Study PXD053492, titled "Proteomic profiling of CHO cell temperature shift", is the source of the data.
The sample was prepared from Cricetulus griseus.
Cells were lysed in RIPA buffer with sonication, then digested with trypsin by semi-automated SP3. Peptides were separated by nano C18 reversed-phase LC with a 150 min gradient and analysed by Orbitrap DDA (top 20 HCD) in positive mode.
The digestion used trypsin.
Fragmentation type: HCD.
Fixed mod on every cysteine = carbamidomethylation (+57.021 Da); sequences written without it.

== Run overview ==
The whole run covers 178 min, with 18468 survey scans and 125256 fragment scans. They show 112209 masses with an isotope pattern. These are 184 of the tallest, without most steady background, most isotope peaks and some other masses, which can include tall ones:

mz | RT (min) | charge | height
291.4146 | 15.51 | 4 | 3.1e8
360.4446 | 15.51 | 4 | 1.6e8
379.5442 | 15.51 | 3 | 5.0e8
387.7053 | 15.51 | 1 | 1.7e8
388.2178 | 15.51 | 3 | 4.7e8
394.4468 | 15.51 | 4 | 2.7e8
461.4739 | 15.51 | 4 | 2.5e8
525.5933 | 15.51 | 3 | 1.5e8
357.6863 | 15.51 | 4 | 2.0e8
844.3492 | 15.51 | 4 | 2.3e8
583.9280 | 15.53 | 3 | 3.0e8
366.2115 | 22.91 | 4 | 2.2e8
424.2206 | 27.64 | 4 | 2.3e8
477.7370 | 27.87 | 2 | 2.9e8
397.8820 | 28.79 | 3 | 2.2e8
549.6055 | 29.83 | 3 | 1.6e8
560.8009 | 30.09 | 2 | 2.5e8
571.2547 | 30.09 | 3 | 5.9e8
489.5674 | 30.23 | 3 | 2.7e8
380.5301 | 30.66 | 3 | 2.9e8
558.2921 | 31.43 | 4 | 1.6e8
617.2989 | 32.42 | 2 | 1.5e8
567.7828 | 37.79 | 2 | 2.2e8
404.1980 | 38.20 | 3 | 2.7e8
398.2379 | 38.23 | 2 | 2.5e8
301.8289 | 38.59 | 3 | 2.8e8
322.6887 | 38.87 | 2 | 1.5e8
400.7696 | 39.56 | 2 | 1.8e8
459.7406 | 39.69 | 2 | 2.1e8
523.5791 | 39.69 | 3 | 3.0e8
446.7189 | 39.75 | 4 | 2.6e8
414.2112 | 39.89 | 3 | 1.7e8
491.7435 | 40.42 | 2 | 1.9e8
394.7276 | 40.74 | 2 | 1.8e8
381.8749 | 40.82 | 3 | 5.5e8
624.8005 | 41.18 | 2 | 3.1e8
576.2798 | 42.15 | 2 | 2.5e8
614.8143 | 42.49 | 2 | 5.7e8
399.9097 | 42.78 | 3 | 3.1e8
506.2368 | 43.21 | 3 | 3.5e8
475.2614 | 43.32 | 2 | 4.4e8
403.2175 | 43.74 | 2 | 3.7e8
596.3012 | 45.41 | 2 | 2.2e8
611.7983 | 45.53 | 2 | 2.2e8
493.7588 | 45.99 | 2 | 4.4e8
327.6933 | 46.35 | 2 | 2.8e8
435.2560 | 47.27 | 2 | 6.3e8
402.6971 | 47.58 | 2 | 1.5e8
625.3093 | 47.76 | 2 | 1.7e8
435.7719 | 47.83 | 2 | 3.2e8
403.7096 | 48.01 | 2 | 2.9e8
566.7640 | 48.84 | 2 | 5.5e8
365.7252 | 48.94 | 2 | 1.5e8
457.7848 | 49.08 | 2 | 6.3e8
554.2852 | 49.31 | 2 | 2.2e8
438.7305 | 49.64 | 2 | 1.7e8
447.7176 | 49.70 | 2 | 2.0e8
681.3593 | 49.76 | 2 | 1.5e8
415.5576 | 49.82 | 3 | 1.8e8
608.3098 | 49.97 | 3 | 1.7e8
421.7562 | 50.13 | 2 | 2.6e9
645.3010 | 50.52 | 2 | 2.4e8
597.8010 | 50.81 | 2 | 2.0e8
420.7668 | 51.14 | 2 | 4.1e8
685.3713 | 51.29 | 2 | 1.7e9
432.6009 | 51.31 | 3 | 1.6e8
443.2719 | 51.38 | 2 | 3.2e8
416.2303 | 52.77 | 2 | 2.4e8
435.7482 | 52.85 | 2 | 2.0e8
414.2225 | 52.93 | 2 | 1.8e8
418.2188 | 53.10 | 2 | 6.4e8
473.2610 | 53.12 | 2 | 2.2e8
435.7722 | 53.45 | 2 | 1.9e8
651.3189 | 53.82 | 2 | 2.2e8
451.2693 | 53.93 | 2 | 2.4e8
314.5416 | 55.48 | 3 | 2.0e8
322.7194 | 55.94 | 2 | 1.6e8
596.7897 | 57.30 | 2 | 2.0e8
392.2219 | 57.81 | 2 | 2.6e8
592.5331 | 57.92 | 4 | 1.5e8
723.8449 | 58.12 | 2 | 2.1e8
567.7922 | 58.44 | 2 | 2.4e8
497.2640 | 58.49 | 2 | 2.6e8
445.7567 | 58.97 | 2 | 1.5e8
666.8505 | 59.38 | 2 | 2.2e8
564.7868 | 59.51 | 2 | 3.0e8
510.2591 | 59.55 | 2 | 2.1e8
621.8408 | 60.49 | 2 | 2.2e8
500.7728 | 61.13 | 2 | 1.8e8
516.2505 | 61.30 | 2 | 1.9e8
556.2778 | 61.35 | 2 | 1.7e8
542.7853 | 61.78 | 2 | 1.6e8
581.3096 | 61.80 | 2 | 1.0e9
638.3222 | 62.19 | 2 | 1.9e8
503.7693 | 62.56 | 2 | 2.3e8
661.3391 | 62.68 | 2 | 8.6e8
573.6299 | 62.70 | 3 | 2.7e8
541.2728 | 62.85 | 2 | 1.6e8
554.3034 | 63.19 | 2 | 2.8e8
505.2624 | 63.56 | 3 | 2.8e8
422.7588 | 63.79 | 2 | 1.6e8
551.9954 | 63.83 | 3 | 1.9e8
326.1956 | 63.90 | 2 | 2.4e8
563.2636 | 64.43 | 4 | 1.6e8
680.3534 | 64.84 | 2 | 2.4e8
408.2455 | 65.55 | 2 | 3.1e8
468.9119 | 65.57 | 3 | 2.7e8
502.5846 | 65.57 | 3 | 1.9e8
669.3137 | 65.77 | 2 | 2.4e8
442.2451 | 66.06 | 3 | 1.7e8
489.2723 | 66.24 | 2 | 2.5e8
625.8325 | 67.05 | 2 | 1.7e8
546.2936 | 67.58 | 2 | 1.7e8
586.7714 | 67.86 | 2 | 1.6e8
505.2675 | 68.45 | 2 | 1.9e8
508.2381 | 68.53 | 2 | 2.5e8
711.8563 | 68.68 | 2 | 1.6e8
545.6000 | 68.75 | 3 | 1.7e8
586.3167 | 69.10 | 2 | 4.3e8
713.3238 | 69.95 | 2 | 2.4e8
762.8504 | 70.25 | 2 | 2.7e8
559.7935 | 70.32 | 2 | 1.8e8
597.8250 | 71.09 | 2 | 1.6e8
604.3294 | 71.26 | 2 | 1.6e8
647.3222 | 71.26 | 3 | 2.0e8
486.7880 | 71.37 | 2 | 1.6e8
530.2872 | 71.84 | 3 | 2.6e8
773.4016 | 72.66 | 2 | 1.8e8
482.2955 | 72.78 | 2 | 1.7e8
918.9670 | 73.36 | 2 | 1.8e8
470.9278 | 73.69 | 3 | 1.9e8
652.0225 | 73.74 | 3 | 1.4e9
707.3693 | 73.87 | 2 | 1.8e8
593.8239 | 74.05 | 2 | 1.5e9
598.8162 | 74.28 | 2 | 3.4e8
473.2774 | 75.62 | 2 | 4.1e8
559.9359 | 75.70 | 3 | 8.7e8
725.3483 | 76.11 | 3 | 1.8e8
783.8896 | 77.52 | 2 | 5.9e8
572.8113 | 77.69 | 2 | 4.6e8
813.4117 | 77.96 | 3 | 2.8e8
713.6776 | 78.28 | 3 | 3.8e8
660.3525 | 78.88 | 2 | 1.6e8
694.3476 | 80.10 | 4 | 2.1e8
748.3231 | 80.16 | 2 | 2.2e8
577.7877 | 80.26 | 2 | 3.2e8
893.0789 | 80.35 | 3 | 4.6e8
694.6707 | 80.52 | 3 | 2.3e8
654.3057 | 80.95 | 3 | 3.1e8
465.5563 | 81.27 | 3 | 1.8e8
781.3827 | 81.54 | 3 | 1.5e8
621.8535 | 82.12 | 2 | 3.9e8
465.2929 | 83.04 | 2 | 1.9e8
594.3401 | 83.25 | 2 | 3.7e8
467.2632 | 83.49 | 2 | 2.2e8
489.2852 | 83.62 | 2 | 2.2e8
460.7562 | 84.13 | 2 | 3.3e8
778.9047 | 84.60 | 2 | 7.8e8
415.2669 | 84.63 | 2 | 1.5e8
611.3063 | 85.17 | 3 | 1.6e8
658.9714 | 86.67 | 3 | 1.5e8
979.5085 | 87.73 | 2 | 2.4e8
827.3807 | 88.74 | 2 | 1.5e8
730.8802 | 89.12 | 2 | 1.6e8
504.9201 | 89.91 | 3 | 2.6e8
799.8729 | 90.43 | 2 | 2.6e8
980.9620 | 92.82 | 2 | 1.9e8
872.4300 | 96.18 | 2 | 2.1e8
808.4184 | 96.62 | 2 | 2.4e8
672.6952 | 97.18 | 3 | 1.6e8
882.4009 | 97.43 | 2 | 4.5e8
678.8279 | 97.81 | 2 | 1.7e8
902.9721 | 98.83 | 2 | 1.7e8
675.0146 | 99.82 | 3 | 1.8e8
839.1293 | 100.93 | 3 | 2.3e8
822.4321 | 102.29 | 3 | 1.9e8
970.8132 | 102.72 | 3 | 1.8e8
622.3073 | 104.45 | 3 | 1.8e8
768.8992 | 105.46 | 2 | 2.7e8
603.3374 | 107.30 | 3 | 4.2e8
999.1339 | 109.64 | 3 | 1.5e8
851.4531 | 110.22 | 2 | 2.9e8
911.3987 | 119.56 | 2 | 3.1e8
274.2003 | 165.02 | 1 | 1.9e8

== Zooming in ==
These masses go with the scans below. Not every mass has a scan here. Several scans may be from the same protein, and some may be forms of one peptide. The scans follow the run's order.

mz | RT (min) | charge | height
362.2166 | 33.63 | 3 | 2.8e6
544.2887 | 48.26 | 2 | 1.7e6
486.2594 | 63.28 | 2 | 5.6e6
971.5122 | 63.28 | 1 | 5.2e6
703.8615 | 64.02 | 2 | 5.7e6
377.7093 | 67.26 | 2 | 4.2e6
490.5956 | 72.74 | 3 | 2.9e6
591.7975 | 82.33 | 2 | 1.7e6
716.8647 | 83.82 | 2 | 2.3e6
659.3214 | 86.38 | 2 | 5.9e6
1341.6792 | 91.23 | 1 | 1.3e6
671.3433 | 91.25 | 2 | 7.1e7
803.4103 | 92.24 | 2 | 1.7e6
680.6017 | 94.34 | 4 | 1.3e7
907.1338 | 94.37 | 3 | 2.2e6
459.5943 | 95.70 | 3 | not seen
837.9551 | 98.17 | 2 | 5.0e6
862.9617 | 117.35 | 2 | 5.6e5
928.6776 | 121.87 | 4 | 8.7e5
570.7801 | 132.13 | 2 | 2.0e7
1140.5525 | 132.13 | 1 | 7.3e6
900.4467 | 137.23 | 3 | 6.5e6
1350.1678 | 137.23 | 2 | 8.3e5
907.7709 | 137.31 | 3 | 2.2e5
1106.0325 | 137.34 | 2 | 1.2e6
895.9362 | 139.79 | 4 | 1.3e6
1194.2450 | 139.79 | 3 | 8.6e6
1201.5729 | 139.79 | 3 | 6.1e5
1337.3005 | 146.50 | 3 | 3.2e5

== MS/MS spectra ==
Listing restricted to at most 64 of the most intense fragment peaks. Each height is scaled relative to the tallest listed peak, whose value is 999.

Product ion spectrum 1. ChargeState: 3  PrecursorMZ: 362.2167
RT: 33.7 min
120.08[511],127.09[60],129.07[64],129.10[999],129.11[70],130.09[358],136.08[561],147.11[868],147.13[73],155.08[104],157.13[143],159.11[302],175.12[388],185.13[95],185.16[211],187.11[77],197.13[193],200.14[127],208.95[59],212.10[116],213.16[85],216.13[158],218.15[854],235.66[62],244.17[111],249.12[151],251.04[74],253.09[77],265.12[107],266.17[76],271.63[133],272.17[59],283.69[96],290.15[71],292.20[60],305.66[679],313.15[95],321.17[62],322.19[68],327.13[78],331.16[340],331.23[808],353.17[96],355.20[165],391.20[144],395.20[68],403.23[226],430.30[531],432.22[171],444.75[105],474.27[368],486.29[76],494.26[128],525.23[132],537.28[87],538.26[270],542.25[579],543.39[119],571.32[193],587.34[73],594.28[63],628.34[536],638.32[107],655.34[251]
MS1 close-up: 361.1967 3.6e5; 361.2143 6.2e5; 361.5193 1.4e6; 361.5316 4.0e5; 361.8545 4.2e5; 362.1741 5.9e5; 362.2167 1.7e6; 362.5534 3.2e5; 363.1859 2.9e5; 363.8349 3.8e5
Candidate: SKDPNIVIAK, 0.99
Source protein: Protein disulfide-isomerase (A0A8C2LPG3)
What each peak is: y1-H2O 129.10, y1 147.11, y2 218.15, y3 331.23, b5 542.25, y4 430.30, y1-NH3 130.09, b3 331.16, b6 655.34, b2 216.13, b5 2+ 271.63, b5-NH3 525.23, y2-H2O 200.14, y5 543.39, b6-NH3 638.32, b3-H2O 313.15, internal DPN 327.13

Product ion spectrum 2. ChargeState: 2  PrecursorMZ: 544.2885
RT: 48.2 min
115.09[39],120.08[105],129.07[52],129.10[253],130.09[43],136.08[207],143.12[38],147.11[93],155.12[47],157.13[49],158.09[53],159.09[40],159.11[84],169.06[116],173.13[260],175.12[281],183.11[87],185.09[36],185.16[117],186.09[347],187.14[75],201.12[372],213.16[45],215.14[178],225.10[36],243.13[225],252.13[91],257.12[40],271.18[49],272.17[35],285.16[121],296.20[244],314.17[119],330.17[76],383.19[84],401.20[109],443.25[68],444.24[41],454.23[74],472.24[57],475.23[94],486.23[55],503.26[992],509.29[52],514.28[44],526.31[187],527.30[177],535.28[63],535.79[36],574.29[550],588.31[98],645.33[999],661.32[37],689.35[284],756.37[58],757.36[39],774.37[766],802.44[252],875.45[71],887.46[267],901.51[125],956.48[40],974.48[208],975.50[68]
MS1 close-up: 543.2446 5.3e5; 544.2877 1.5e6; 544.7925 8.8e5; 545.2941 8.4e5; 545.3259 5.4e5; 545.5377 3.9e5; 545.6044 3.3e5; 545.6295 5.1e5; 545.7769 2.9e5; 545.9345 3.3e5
Candidate: LSLEAAPSGSR, 0.99
Source protein: Large ribosomal subunit protein mL46 (Mrpl46, A0A9J7JLB9)
What each peak is: y7 645.33, y5 503.26, y8 774.37, y6 574.29, b2 201.12, y1 175.12, y9 887.46, a2 173.13, b3-H2O 296.20, internal LE 243.13, y10 974.48, internal LE-CO 215.14, internal LEA 314.17, internal SLEA 401.20, y5 2+ 252.13, b2-H2O 183.11, internal SLE 330.17, b4 443.25, p-H2O 2+ 535.28, y5-NH3 486.23, y1-NH3 158.09, b5 514.28, y10-H2O 956.48, internal PS 185.09

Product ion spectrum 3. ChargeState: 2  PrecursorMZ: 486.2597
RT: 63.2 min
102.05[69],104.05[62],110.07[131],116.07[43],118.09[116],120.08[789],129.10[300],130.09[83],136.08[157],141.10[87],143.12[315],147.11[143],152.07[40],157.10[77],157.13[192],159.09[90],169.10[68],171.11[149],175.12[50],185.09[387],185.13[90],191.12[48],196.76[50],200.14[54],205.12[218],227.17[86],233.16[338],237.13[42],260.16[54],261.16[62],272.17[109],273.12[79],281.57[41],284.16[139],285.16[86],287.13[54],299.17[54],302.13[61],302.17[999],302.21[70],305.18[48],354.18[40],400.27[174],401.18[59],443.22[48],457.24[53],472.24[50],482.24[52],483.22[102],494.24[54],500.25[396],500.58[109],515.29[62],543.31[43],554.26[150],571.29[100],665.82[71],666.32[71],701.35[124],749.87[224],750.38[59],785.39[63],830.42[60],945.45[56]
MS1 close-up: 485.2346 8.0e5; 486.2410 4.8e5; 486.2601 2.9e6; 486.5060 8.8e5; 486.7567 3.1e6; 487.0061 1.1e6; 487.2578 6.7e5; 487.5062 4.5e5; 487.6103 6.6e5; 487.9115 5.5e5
Candidate: AVNSAAGVPSV, 0.99
Source protein: Polyadenylate-binding protein (Pabpc1, A0A3L7ISI1)
What each peak is: y3 302.17, a2 143.12, y2 205.12, b7-NH3 554.26, b2 171.11, y3-H2O 284.16, y1 118.09, b7 571.29, b3 285.16, internal NSA 273.12, b9-NH3 750.38, internal AAGV 299.17, internal SAAG 287.13, b5 443.22, b4-H2O 354.18

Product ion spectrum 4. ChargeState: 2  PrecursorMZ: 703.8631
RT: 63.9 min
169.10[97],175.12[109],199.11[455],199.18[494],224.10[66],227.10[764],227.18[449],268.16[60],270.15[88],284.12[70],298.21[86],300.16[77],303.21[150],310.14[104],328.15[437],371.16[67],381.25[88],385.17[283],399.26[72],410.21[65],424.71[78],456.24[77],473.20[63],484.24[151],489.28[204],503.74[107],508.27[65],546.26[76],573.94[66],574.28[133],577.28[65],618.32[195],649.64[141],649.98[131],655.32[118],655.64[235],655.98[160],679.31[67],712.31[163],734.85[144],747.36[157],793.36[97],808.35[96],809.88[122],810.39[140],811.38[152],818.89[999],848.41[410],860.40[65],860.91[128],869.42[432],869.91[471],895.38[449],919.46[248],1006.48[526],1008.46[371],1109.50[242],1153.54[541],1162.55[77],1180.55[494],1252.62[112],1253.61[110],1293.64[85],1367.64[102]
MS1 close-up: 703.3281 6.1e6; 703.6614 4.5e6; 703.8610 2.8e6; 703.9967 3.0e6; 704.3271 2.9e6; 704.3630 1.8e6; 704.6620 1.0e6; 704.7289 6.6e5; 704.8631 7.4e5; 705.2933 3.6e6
Candidate: ILATLSENSMEAK, 0.99
Source protein: Large ribosomal subunit protein mL46 (Mrpl46, A0A9J7JLB9)
What each peak is: a2 199.18, y11 1180.55, b2 227.18, y8 895.38, y9 1008.46, y10 1109.50, y7 808.35, b4-H2O 381.25, b3 298.21, y12 1293.64, y11-H2O 1162.55, y10-H2O 2+ 546.26, b4 399.26, y6 679.31
Probably mixed in: GSPETPATDVFSATEEGEKR/3 at m/z 703.33, with y1 175.12, y2 303.21, b4 371.16, y4 489.28, y5 618.32, y6 747.36, y7 848.41, y9 1006.48, y10 1153.54, y11 1252.62, y12 1367.64

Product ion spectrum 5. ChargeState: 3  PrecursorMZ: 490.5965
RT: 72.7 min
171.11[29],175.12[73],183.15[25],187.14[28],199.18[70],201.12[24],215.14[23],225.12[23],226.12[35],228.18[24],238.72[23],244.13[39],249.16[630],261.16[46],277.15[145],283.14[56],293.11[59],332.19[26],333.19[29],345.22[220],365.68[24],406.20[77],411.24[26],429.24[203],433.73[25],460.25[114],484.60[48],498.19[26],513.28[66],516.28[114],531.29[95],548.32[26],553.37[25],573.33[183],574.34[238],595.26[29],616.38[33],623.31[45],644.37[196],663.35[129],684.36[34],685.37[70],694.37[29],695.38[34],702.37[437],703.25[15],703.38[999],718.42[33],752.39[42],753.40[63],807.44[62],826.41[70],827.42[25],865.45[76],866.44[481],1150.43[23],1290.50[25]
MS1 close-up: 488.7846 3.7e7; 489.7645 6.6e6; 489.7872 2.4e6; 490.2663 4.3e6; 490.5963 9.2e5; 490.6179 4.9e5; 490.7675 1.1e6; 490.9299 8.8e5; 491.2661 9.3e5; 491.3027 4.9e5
Candidate: KGFPTIYFSPANK, 0.99
Source protein: Protein disulfide-isomerase (A0A8C2LPG3)
What each peak is: y4 429.24, b6 644.37, y6 663.35, y5 516.28, b5 531.29, y7 826.41, b5-H2O 513.28, b7 807.44, p-H2O 3+ 484.60, y2 261.16, y2-NH3 244.13, a6 616.38, b3 333.19, y4-H2O 411.24, y3 332.19

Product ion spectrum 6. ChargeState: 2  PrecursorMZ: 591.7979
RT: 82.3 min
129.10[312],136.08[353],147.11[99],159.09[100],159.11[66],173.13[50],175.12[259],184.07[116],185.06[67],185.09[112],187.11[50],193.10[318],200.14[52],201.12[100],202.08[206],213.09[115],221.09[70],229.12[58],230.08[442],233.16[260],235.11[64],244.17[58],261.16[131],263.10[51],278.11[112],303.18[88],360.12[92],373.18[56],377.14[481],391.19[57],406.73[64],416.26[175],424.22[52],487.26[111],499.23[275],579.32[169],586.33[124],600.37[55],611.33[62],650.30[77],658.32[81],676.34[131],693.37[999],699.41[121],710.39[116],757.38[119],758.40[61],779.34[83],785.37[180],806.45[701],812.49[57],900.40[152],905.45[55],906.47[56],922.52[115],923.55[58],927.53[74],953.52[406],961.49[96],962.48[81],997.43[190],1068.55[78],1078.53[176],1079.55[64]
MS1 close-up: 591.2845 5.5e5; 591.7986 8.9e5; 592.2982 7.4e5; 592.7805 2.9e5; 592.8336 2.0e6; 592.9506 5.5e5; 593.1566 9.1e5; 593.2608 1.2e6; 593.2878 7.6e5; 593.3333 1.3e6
Candidate: NDFINYLQR, 0.99
Source protein: Protein disulfide-isomerase (A0A8C2LPG3)
What each peak is: y5 693.37, y6 806.45, b3 377.14, b2 230.08, y7 953.52, imm(Y) 136.08, internal FI-CO 233.16, y1 175.12, a2 202.08, y3 416.26, y4 579.32, internal FI 261.16, y5-NH3 676.34, internal NY 278.11, b3-NH3 360.12, y2 303.18, y8 1068.55, internal DF-CO 235.11, internal DF 263.10

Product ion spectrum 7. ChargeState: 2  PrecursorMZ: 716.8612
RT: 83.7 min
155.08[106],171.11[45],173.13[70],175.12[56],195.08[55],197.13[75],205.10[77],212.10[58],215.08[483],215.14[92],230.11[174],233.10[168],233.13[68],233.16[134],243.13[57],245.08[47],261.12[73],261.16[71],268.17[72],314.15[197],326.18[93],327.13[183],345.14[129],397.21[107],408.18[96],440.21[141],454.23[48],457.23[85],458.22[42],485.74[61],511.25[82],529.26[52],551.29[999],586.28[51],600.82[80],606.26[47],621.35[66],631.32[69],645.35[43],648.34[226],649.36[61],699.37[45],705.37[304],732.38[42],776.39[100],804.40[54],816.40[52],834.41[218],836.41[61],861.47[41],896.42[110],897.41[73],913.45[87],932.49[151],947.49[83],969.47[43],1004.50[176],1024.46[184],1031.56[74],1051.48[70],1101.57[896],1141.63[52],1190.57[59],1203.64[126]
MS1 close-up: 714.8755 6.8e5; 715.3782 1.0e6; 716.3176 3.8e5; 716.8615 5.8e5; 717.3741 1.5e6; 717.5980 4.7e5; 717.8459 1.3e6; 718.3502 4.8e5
Candidate: none found

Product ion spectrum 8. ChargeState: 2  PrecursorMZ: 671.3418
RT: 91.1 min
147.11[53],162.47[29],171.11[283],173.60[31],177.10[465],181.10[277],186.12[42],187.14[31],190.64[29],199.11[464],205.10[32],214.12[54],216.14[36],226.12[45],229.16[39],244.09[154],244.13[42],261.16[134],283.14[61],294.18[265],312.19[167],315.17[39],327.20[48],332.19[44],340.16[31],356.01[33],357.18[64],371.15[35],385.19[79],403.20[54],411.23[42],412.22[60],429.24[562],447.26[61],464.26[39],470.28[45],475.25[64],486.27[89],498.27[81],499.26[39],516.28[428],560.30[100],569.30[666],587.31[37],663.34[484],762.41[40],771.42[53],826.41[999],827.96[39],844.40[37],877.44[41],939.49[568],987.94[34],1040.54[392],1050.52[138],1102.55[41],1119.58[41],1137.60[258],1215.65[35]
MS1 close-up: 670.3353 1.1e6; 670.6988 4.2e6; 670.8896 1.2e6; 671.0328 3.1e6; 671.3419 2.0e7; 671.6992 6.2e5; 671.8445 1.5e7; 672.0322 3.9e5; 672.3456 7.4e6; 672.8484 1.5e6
Against scan 5, this peptide measures about 128.10 Da lighter. Recurring here: that scan's y2, y3, y4 and y6. Shifted by that mass: scan 5's b3 to 205.10 (b2 here), b5 to 403.20 (b4 here), b6 to 516.28 (b5 here).
Candidate: GFPTIYFSPANK, 0.99
Source protein: Protein disulfide-isomerase (A0A8C2LPG3)
What each peak is: b7 826.41, y10 2+ 569.30, y8 939.49, y4 429.24, y6 663.34, a2 177.10, internal PT 199.11, b5 516.28, y9 1040.54, internal PT-CO 171.11, internal PT-H2O 181.10, internal PTI-H2O 294.18, y10 1137.60, internal PTI 312.19, y2 261.16, y10-H2O 2+ 560.30, b5-H2O 498.27, b4-H2O 385.19, internal PTIY 475.25, internal PAN 283.14, y4-NH3 412.22, b4 403.20, y1 147.11, y3 332.19, y2-NH3 244.13, y4-H2O 411.23, y10-H2O 1119.58, y3-NH3 315.17, y5-NH3 499.26, b2 205.10

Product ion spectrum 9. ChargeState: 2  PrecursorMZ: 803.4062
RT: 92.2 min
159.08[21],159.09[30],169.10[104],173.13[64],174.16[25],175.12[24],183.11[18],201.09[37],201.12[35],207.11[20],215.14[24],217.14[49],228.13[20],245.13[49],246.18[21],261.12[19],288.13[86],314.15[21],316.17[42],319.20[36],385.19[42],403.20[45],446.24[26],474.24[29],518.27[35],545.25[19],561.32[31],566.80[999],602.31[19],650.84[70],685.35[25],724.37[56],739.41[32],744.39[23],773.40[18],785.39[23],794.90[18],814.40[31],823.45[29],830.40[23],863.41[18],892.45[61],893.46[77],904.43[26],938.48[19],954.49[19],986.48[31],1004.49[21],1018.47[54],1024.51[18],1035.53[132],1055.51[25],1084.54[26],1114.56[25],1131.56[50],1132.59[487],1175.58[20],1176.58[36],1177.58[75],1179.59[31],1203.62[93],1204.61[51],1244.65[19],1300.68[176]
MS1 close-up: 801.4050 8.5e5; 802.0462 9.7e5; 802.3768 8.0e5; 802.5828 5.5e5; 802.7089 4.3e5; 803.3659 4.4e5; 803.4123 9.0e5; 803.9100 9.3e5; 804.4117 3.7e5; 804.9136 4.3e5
Candidate: ASFPAPPDYVLETAK, 0.99
Source protein: N-acetylserotonin O-methyltransferase-like protein (A0A8C2LRH6)
What each peak is: y10 2+ 566.80, y10 1132.59, y12 1300.68, y9 1035.53, internal PA 169.10, y11 1203.62, b3-H2O 288.13, y12 2+ 650.84, y13 2+ 724.37, internal FP 245.13, b4 403.20, internal FPA 316.17, b4-H2O 385.19, y3 319.20, y2-NH3 201.12, y9 2+ 518.27, y5 561.32, y7 823.45, b5 474.24, a5 446.24, y10-H2O 1114.56, internal PPDYVL 685.35, b2 159.08, y8 938.48, y11 2+ 602.31, p-NH3 2+ 794.90

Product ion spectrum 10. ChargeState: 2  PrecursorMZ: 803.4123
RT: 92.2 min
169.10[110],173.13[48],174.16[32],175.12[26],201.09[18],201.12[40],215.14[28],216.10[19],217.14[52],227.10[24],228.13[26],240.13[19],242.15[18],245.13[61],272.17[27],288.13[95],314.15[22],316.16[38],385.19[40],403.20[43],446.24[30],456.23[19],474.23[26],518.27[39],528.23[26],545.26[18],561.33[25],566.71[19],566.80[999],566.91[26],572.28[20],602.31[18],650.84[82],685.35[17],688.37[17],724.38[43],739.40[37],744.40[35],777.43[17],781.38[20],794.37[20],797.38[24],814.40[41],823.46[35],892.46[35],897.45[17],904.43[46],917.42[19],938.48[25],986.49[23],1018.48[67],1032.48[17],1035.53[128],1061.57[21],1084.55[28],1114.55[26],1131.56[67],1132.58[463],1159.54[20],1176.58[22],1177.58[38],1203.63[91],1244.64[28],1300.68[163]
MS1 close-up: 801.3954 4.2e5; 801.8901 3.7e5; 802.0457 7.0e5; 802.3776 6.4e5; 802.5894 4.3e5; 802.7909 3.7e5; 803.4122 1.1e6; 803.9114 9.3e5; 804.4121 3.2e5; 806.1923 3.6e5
Same precursor as scan 9 and at about the same time. Shared peaks include scan 9's y9 2+, y10, y10 2+, y11, y11 2+, y12, y12 2+ and y13 2+.
Candidate: ASFPAPPDYVLETAK, 0.99
Source protein: N-acetylserotonin O-methyltransferase-like protein (A0A8C2LRH6)
What each peak is: y10 2+ 566.80, y10 1132.58, y12 1300.68, y9 1035.53, internal PA 169.10, b3-H2O 288.13, y11 1203.63, y12 2+ 650.84, internal FP 245.13, internal FP-CO 217.14, b4 403.20, y13 2+ 724.38, b4-H2O 385.19, y2-NH3 201.12, y9 2+ 518.27, internal FPA 316.16, y7 823.46, a5 446.24, b5 474.23, y8 938.48, y5 561.33, b5-H2O 456.23, y11 2+ 602.31, internal PPDYVL 685.35

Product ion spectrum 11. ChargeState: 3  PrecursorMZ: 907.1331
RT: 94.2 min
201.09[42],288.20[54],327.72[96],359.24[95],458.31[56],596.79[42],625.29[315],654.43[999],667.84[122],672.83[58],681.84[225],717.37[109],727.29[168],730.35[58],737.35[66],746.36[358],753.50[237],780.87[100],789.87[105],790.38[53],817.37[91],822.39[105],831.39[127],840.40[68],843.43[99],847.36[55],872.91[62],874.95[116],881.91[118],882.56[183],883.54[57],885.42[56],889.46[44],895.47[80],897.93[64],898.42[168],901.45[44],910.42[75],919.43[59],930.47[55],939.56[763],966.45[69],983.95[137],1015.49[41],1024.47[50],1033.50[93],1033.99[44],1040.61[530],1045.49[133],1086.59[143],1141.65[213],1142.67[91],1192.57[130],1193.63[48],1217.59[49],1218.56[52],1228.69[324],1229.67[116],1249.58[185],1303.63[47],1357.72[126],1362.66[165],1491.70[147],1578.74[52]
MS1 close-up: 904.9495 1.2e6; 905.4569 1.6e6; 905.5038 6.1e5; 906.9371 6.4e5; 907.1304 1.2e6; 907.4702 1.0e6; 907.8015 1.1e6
Candidate: KTFSHELSDFGLESTTGEVPVVAIR, 0.99
Source protein: Protein disulfide-isomerase (A0A8C2LPG3)
What each peak is: y6 654.43, y9 939.56, y10 1040.61, b13 2+ 746.36, y12 1228.69, b11 2+ 625.29, y7 753.50, b12 2+ 681.84, y11 1141.65, b11 1249.58, b12 1362.66, b13 1491.70, b18 2+ 983.95, b9 1045.49, b10 1192.57, b15-H2O 2+ 831.39, y13 1357.72, b16-H2O 2+ 881.91, b14 2+ 789.87, b14-H2O 2+ 780.87, b7 843.43, y6 2+ 327.72, y3 359.24, y17 2+ 895.47, b17-H2O 2+ 910.42, b15 2+ 840.40, b13-H2O 2+ 737.35, b17 2+ 919.43, b12-H2O 2+ 672.83, b6 730.35, y4 458.31, b8 930.47, y2 288.20, b14 1578.74, b19-H2O 2+ 1024.47, b10 2+ 596.79

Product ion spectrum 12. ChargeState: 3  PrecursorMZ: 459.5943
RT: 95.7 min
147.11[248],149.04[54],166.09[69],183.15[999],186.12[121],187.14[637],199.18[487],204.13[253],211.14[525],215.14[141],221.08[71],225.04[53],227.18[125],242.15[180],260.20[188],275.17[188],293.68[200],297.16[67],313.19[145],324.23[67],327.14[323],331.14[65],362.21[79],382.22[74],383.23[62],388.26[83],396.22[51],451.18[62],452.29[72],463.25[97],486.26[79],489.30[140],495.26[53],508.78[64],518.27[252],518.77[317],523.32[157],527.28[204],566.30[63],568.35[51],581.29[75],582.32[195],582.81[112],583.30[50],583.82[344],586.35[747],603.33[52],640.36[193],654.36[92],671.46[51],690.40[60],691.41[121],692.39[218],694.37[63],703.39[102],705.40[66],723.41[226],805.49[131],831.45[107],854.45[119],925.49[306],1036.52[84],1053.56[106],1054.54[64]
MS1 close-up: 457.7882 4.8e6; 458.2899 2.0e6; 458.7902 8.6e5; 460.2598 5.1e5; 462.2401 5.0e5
Candidate: PLIQAMHPTLAGK, 0.99
Source protein: Polyadenylate-binding protein (Pabpc1, A0A3L7ISI1)
What each peak is: a2 183.15, y6 586.35, internal TL-CO 187.14, b2 211.14, internal LI-CO 199.18, y11 2+ 583.82, y10-NH3 2+ 518.77, y9 925.49, y2 204.13, y10-H2O 2+ 518.27, y1 147.11, y7 723.41, y10 2+ 527.28, y6 2+ 293.68, y12 2+ 640.36, y3 275.17, internal IQ 242.15, b5 523.32, internal IQA 313.19, internal TL 215.14, y5 489.30, internal LI 227.18, y2-H2O 186.12, y8 854.45, y10 1053.56, y9 2+ 463.25, b6 654.36, y10-NH3 1036.52, y4 388.26, y7 2+ 362.21, b9-H2O 2+ 486.26, b4 452.29, b3 324.23, y7-H2O 705.40, internal QAM 331.14, internal PTLA 383.23, b9 2+ 495.26, b7 2+ 396.22, y6-H2O 568.35

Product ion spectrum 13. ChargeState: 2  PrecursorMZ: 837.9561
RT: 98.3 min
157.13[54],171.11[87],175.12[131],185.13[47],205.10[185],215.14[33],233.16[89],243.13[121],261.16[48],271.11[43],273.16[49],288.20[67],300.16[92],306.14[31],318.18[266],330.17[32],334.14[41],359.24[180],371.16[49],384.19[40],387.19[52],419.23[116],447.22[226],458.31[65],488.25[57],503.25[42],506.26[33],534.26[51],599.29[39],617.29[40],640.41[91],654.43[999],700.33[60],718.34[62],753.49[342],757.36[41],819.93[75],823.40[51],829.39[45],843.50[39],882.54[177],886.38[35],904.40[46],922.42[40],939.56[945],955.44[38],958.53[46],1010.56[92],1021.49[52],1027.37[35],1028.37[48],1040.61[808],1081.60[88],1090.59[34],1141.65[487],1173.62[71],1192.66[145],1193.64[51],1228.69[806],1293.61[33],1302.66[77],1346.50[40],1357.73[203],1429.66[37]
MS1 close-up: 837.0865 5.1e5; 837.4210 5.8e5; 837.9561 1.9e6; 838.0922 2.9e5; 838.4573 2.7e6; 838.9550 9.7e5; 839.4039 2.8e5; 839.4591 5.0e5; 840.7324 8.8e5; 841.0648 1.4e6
Relative to scan 11, the neutral mass is about 1044.48 Da lighter. Recurring here: that scan's y4, y6, y7, y9, y10, y11, y12 and y13. Moved by the same mass: that scan's b12 to 318.18 (b3 here), b13 to 447.22 (b4 here), b14 to 534.26 (b5 here).
Candidate: FGLESTTGEVPVVAIR, 0.99
Source protein: Protein disulfide-isomerase (A0A8C2LPG3)
What each peak is: y6 654.43, y9 939.56, y10 1040.61, y12 1228.69, y11 1141.65, y7 753.49, b3 318.18, b4 447.22, y13 1357.73, b2 205.10, y3 359.24, y8 882.54, y1 175.12, internal LE 243.13, a4 419.23, internal GLE 300.16, internal GL 171.11, y2 288.20, y4 458.31, b7-H2O 718.34, internal AI-CO 157.13, b10 1021.49, b5 534.26, internal AI 185.13, b9-H2O 904.40, b9 922.42, b6-H2O 617.29, internal LE-CO 215.14, a5 506.26, internal LES 330.17

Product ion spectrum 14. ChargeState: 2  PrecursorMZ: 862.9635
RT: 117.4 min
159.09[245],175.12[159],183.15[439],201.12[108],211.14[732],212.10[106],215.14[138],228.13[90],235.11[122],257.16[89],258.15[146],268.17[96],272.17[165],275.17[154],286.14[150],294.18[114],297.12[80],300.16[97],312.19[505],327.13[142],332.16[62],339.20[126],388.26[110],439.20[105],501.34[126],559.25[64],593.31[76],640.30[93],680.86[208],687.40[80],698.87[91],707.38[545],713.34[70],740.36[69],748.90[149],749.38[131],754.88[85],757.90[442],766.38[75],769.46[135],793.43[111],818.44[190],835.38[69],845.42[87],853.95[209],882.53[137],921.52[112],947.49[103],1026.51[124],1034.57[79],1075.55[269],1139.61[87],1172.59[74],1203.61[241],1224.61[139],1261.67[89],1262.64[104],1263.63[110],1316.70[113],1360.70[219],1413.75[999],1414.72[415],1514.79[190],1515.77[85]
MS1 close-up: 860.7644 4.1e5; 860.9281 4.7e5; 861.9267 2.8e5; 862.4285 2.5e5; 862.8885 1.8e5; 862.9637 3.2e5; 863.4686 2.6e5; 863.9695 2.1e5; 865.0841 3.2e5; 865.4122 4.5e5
Candidate: PLTPLQQEMADLLQK, 0.99
Source protein: Large ribosomal subunit protein mL46 (Mrpl46, A0A9J7JLB9)
What each peak is: y12 1413.75, b2 211.14, y12 2+ 707.38, b3 312.19, y13 2+ 757.90, a2 183.15, y9 1075.55, y10 1203.61, p-H2O 2+ 853.95, y13 1514.79, y7 818.44, y2 275.17, y13-H2O 2+ 748.90, y2-NH3 258.15, internal LT 215.14, y13-NH3 2+ 749.38, internal PLQ 339.20, y4 501.34, b3-H2O 294.18, y11 1316.70, y3 388.26, y8 947.49, y12-NH3 2+ 698.87, y2-H2O 257.16, y6 687.40, y10-H2O 2+ 593.31

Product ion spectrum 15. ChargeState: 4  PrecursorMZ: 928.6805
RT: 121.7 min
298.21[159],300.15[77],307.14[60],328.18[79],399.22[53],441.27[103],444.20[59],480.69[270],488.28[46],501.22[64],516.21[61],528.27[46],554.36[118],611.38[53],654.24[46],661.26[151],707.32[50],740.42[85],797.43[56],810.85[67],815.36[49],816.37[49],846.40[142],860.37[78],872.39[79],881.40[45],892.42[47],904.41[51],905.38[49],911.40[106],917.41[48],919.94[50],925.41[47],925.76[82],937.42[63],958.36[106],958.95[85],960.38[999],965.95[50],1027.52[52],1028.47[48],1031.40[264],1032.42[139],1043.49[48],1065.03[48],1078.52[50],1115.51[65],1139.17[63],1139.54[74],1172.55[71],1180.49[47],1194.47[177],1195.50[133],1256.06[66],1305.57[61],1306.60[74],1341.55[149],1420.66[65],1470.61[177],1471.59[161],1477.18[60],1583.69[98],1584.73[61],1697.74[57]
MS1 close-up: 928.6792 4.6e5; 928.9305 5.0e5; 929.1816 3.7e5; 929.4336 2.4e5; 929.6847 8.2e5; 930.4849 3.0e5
Candidate: VVVAENFDDIVNNEDKDVLIEFYAPW(+15.99)CGHCK, 0.55 / VVVAENFDDIVNNEDKDVLIEFYAP(+15.99)WCGHCK, 0.20
The fragments leave the site open.
Source protein: Protein disulfide-isomerase (A0A8C2LPG3), if the peptide is right
What each peak is for the first candidate: y7 960.38, y7 2+ 480.69, y8 1031.40, y11 1470.61, y9 1194.47, b3 298.21, y5 661.26, y10 1341.55, internal DVLI 441.27, y12 1583.69, b17 2+ 958.95, internal DIV 328.18, internal VAE 300.15, y20 2+ 1256.06, y4 501.22, y21 2+ 1305.57, y8 2+ 516.21, y24 2+ 1477.18, y2 307.14, y3 444.20, internal VVAE 399.22, b19 2+ 1065.03, b16-H2O 2+ 892.42

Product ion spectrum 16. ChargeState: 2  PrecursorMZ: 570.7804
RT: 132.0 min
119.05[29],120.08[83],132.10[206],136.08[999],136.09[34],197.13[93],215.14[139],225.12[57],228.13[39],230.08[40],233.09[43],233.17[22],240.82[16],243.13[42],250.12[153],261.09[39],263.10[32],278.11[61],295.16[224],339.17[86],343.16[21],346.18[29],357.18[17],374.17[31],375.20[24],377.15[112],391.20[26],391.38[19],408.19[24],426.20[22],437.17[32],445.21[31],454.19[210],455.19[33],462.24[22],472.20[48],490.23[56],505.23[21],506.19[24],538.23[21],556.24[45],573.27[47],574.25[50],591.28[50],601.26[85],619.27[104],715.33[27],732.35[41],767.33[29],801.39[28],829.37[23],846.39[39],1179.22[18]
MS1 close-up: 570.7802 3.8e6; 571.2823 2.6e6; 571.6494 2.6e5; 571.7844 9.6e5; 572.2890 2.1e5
Candidate: ELNDFINYL, 0.99
Source protein: Protein disulfide-isomerase (A0A8C2LPG3)
What each peak is: imm(Y) 136.08, y2 295.16, b4-H2O 454.19, y1 132.10, internal NY-CO 250.12, a2 215.14, internal NDF 377.15, b5 619.27, b3-H2O 339.17, b5-H2O 601.26, imm(F) 120.08, internal NY 278.11, b2-H2O 225.12, internal LNDF 490.23, a5 591.28, b4 472.20, b2 243.13, b6 732.35, internal ND 230.08, b7 846.39, internal LN 228.13, internal DF 263.10, b6-NH3 715.33, y3-H2O 391.20, internal FIN 375.20, b7-NH3 829.37, internal LND 343.16, b3 357.18

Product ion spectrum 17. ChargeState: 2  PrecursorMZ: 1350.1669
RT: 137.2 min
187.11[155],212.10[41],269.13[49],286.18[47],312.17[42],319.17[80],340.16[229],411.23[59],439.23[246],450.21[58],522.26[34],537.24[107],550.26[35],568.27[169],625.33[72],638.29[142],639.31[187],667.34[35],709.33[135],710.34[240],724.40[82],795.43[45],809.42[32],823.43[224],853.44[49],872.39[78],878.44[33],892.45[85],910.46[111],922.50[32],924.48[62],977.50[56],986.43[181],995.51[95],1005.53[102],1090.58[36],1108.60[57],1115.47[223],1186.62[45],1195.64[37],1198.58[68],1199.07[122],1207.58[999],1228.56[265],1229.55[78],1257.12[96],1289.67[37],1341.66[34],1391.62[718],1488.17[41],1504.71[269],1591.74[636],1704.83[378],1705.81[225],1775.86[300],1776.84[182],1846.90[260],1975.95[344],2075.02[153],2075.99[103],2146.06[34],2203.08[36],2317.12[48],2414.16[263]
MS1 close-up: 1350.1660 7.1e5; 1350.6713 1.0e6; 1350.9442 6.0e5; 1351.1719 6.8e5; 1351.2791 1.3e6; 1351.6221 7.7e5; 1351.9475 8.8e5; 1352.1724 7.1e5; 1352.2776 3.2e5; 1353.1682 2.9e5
Candidate: SVVPGGGAVEAALSIYLENYATSMGSR, 0.99
Source protein: T-complex protein 1 subunit alpha (TCP1, P18279)
What each peak is: y24 2+ 1207.58, y12 1391.62, y14 1591.74, y15 1704.83, y18 1975.95, y16 1775.86, y13 1504.71, y11 1228.56, y24 2414.16, y17 1846.90, internal PGGGAV 439.23, internal PGGGA 340.16, y10 1115.47, y9 986.43, b2 187.11, y19 2075.02, y6 638.29, y7 709.33, y24-NH3 2+ 1199.07, y5 537.24, y25 2+ 1257.12, b12 995.51, b9 724.40, y3 319.17, y8 872.39, b8 625.33, y24-H2O 2+ 1198.58, b11 924.48, y4 450.21, b13 1108.60, b12-H2O 977.50, b10 853.44, internal PGGG 269.13, y23 2317.12, b3 286.18, internal PGG 212.10, b14 1195.64, b13-H2O 1090.58, y21 2203.08, p-NH3 2+ 1341.66, y20 2146.06

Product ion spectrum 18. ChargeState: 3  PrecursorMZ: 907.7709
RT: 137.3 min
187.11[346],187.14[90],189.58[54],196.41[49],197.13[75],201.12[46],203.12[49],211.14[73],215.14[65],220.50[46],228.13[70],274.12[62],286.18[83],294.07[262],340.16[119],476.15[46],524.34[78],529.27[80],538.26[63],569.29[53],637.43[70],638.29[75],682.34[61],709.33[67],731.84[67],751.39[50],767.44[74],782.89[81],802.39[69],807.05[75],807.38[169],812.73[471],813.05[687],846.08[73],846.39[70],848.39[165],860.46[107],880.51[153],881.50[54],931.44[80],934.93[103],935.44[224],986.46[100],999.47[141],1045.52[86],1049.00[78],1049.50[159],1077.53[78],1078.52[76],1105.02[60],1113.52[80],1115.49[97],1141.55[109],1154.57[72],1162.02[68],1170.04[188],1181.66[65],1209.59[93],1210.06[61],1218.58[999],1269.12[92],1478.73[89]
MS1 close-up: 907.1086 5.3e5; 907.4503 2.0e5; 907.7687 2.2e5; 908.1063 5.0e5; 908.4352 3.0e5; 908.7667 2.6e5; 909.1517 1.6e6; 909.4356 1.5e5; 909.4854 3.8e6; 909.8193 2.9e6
Candidate: SVVPGGGAVEAALSIYLENYATSMGSR, carrying a sodium ion in place of a proton (+21.982 Da) at an undetermined site, 0.40
Source protein: T-complex protein 1 subunit alpha (TCP1, P18279), if the peptide is right
What each peak is: y24 2+ 1218.58, b2 187.11, y17 2+ iso1 935.44, y23 2+ 1170.04, y14 2+ 807.38, y19 2+ iso1 1049.50, y18 2+ 999.47, internal PGGGA 340.16, y22 2+ 1141.55, y17 2+ 934.93, y24-H2O 2+ 1209.59, b3 286.18, y19 2+ 1049.00, y6 638.29, internal GAV 228.13, y7 709.33, y24-NH3 2+ 1210.06

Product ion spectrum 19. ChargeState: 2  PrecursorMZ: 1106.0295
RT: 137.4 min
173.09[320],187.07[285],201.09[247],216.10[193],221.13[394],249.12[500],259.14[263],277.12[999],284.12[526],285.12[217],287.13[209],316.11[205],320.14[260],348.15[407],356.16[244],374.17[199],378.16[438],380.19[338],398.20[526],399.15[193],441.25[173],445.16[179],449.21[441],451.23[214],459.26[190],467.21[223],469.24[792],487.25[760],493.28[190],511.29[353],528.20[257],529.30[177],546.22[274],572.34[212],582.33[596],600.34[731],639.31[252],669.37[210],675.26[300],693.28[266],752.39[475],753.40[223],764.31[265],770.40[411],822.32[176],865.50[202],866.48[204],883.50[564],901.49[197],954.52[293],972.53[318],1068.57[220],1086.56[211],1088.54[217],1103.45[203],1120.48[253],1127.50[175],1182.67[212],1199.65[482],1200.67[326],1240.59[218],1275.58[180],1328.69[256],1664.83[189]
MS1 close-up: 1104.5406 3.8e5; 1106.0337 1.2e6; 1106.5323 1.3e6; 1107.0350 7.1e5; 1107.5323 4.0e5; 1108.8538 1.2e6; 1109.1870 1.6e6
Candidate: ASGASILSTLANLEGEETFEAT, 0.99
Source protein: T-complex protein 1 subunit alpha (TCP1, P18279)
What each peak is: internal FE 277.12, b6-H2O 469.24, b6 487.25, b7 600.34, b7-H2O 582.33, b10-H2O 883.50, internal TF 249.12, b13 1199.65, y4-H2O 449.21, internal ETF 378.16, b9-H2O 770.40, internal FEA 348.15, internal TF-CO 221.13, y2-H2O 173.09, b11 972.53, b11-H2O 954.52, internal EG 187.07, a4 259.14, y3 320.14, b14 1328.69, internal EA 201.09, b5-H2O 356.16, y4 467.21, b12-H2O 1068.57, a7 572.34, b12 1086.56, b8-H2O 669.37, b4 287.13, internal EGE 316.11, b5 374.17, b10 901.49, b3 216.10, a6 459.26, internal EGEE 445.16

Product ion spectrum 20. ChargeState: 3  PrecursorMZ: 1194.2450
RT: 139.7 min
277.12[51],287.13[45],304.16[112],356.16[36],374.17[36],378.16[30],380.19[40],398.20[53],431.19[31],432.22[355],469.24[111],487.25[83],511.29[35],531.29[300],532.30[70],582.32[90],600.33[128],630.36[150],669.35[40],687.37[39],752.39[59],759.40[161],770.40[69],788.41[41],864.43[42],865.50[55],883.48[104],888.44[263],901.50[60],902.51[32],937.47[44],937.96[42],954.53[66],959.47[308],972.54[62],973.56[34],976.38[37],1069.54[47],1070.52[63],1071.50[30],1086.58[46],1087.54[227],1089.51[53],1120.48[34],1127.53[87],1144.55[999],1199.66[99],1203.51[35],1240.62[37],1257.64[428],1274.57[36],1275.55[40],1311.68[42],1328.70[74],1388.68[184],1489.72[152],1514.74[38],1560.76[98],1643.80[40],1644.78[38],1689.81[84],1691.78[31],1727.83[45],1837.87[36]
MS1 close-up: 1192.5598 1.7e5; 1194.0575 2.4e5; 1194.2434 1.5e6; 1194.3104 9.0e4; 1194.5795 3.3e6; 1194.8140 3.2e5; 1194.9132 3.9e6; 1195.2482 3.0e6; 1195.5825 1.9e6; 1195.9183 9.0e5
Compared with scan 19, this peptide measures about 1369.67 Da heavier. Recurring here: scan 19's b5, b6, b7, b10, b11, b12, b13 and b14. Moved by the same mass: scan 19's y3 to 1689.81 (y15 here).
Candidate: ASGASILSTLANLEGEETFEATMLGQAEEVVQER, 0.99
Source protein: T-complex protein 1 subunit alpha (TCP1, P18279)
What each peak is: y10 1144.55, y11 1257.64, y3 432.22, y8 959.47, y4 531.29, y7 888.44, y9 1087.54, y12 1388.68, y6 759.40, y13 1489.72, y5 630.36, b7 600.33, y2 304.16, b6-H2O 469.24, b10-H2O 883.48, b13 1199.66, y14 1560.76, b7-H2O 582.32, y10-NH3 1127.53, y15 1689.81, b6 487.25, b14 1328.70, b9-H2O 770.40, b11-H2O 954.53, y9-NH3 1070.52, b11 972.54, b10 901.50, internal FE 277.12, b12 1086.58, b18-NH3 1727.83, b4 287.13, b14-NH3 1311.68, b9 788.41, b17 1643.80, b8-H2O 669.35, b8 687.37, y11-NH3 1240.62, b5-H2O 356.16, b5 374.17, internal ETF 378.16

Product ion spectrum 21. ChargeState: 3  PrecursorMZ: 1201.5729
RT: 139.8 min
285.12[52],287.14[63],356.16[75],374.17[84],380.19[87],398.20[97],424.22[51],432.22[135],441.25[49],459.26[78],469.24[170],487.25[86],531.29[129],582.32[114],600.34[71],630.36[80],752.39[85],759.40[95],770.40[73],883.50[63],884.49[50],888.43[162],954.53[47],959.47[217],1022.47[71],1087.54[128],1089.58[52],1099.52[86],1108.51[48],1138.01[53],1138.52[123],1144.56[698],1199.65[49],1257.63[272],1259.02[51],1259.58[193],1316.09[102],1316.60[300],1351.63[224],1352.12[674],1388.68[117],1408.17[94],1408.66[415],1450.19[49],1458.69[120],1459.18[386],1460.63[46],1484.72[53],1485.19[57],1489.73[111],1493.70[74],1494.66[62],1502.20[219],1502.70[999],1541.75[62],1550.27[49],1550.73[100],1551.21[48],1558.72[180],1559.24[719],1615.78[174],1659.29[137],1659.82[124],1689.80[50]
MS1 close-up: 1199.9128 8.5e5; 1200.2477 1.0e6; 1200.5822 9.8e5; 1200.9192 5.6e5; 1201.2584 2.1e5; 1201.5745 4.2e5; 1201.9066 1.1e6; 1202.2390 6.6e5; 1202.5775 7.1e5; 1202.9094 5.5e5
Relative to scan 20, this peptide measures about 21.98 Da heavier. The peaks in common include scan 20's y7, y8, y9, y10, y11, y12, y13 and y15.
Candidate: ASGASILSTLANLEGEETFEATMLGQAEEVVQER, carrying a sodium ion in place of a proton (+21.982 Da) at an undetermined site, 0.90
Source protein: T-complex protein 1 subunit alpha (TCP1, P18279)
What each peak is: y10 1144.56, y26 2+ iso1 1459.18, y23 2+ iso1 1316.60, y11 1257.63, y24 2+ 1351.63, y27 2+ 1502.20, y8 959.47, y28 2+ 1558.72, b6-H2O 469.24, y7 888.43, y3 432.22, y4 531.29, y9 1087.54, y20 2+ iso1 1138.52, y26 2+ 1458.69, y12 1388.68, b7-H2O 582.32, y13 1489.73, y23 2+ 1316.09, y6 759.40, y25 2+ 1408.17, b6 487.25, b5 374.17, y5 630.36, a6 459.26, b5-H2O 356.16, y27-NH3 2+ 1493.70, b9-H2O 770.40, b7 600.34, b4 287.14, b10-H2O 883.50, y20 2+ 1138.01, y15 1689.80, y26-NH3 2+ 1450.19, b13 1199.65, b11-H2O 954.53

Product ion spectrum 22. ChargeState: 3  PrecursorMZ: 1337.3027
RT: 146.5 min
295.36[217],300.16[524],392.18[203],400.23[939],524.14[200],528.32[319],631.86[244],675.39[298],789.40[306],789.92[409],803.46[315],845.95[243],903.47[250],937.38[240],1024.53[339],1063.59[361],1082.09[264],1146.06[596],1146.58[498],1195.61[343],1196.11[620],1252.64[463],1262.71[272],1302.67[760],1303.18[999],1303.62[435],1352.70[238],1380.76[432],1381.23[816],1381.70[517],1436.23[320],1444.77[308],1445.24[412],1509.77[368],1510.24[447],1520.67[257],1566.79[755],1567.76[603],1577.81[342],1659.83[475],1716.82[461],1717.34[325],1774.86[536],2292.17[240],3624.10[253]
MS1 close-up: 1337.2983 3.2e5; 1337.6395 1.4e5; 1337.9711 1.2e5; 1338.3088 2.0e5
Candidate: ADLYDDGQDEQGVTLVQDLEDIWEQAFLQFKPGAR, 0.99
Source protein: Large ribosomal subunit protein mL46 (Mrpl46, A0A9J7JLB9)
What each peak is: y4 400.23, y22 2+ 1302.67, y27 2+ 1566.79, y20 2+ iso1 1196.11, y19 2+ 1146.06, b3 300.16, y30 2+ 1716.82, y9 1063.59, y20 2+ 1195.61, y13 1577.81, y17 2+ 1024.53, y25-NH3 2+ 1436.23, y5 528.32, y7 803.46, y25 2+ 1444.77, y13 2+ 789.40, y6 675.39, y11 1262.71, y15 2+ 903.47, y11 2+ 631.86, y14 2+ 845.95, internal DLY 392.18

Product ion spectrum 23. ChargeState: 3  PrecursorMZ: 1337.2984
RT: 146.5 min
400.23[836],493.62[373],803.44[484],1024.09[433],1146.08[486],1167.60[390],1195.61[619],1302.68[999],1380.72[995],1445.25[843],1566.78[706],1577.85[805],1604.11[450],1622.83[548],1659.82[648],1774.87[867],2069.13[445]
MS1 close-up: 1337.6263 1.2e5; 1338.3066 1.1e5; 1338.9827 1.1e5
The same precursor as scan 22 and at about the same time. Recurring here: that scan's y4, y7, y19 2+, y20 2+, y22 2+ and y27 2+.
Candidate: ADLYDDGQDEQGVTLVQDLEDIWEQAFLQFKPGAR, 0.60
Source protein: Large ribosomal subunit protein mL46 (Mrpl46, A0A9J7JLB9), if the peptide is right
What each peak is: y22 2+ 1302.68, y24 2+ 1380.72, y4 400.23, y27 2+ 1566.78, y20 2+ 1195.61, y19 2+ 1146.08, y7 803.44

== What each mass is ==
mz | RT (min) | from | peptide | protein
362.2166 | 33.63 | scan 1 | SKDPNIVIAK | Protein disulfide-isomerase (A0A8C2LPG3)
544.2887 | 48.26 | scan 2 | LSLEAAPSGSR | Mrpl46
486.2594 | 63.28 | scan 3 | AVNSAAGVPSV | Pabpc1
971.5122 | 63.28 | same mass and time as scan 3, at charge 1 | AVNSAAGVPSV | Pabpc1
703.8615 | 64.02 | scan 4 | ILATLSENSMEAK | Mrpl46
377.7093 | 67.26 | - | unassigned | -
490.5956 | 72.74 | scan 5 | KGFPTIYFSPANK | Protein disulfide-isomerase (A0A8C2LPG3)
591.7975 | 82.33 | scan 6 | NDFINYLQR | Protein disulfide-isomerase (A0A8C2LPG3)
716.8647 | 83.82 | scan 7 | unassigned | -
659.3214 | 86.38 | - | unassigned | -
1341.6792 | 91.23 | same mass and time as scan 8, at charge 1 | GFPTIYFSPANK | Protein disulfide-isomerase (A0A8C2LPG3)
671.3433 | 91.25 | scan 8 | GFPTIYFSPANK | Protein disulfide-isomerase (A0A8C2LPG3)
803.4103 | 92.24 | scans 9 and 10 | ASFPAPPDYVLETAK | N-acetylserotonin O-methyltransferase-like protein (A0A8C2LRH6)
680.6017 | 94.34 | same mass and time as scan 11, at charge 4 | KTFSHELSDFGLESTTGEVPVVAIR | Protein disulfide-isomerase (A0A8C2LPG3)
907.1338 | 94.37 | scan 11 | KTFSHELSDFGLESTTGEVPVVAIR | Protein disulfide-isomerase (A0A8C2LPG3)
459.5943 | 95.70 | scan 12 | PLIQAMHPTLAGK | Pabpc1
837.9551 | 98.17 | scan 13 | FGLESTTGEVPVVAIR | Protein disulfide-isomerase (A0A8C2LPG3)
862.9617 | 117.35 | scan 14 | PLTPLQQEMADLLQK | Mrpl46
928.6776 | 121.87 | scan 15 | VVVAENFDDIVNNEDKDVLIEFYAPW(+15.99)CGHCK (uncertain) | Protein disulfide-isomerase (A0A8C2LPG3), if the peptide is right
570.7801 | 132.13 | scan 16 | ELNDFINYL | Protein disulfide-isomerase (A0A8C2LPG3)
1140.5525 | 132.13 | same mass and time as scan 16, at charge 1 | ELNDFINYL | Protein disulfide-isomerase (A0A8C2LPG3)
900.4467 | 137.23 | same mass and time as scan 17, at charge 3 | SVVPGGGAVEAALSIYLENYATSMGSR | TCP1
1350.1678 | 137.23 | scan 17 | SVVPGGGAVEAALSIYLENYATSMGSR | TCP1
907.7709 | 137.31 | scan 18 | SVVPGGGAVEAALSIYLENYATSMGSR with a sodium ion in place of a proton (+21.982 Da) (unlocalised) (only a guess) | TCP1, if the peptide is right
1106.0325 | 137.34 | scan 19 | ASGASILSTLANLEGEETFEAT | TCP1
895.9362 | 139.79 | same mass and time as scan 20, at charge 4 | ASGASILSTLANLEGEETFEATMLGQAEEVVQER | TCP1
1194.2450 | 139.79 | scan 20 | ASGASILSTLANLEGEETFEATMLGQAEEVVQER | TCP1
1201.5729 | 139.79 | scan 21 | ASGASILSTLANLEGEETFEATMLGQAEEVVQER plus a sodium ion in place of a proton (+21.982 Da), site not determined | TCP1
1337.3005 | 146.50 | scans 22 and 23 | ADLYDDGQDEQGVTLVQDLEDIWEQAFLQFKPGAR | Mrpl46

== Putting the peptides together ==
- Scans 1, 5, 6, 8, 11, 13 and 16: 7 peptides of Protein disulfide-isomerase (A0A8C2LPG3). These scans cover residues 305-329, 424-433, 448-460 and 472-482 of its 505 residues. Scan 15 may belong here too.
- Scans 2, 4, 14 and 22: 4 peptides of Large ribosomal subunit protein mL46 (Mrpl46, A0A9J7JLB9). These scans cover residues 32-42, 62-76, 103-137 and 192-204 of its 280 residues. Scan 23 may belong here too.
- Scans 3 and 12: 2 peptides of Polyadenylate-binding protein (Pabpc1, A0A3L7ISI1). These scans cover residues 568-580 and 626-636 of its 636 residues.
- Scans 17, 19, 20 and 21: 3 peptides of T-complex protein 1 subunit alpha (TCP1, P18279). These scans cover residues 322-355 and 407-433 of its 556 residues. Scan 18 may belong here too.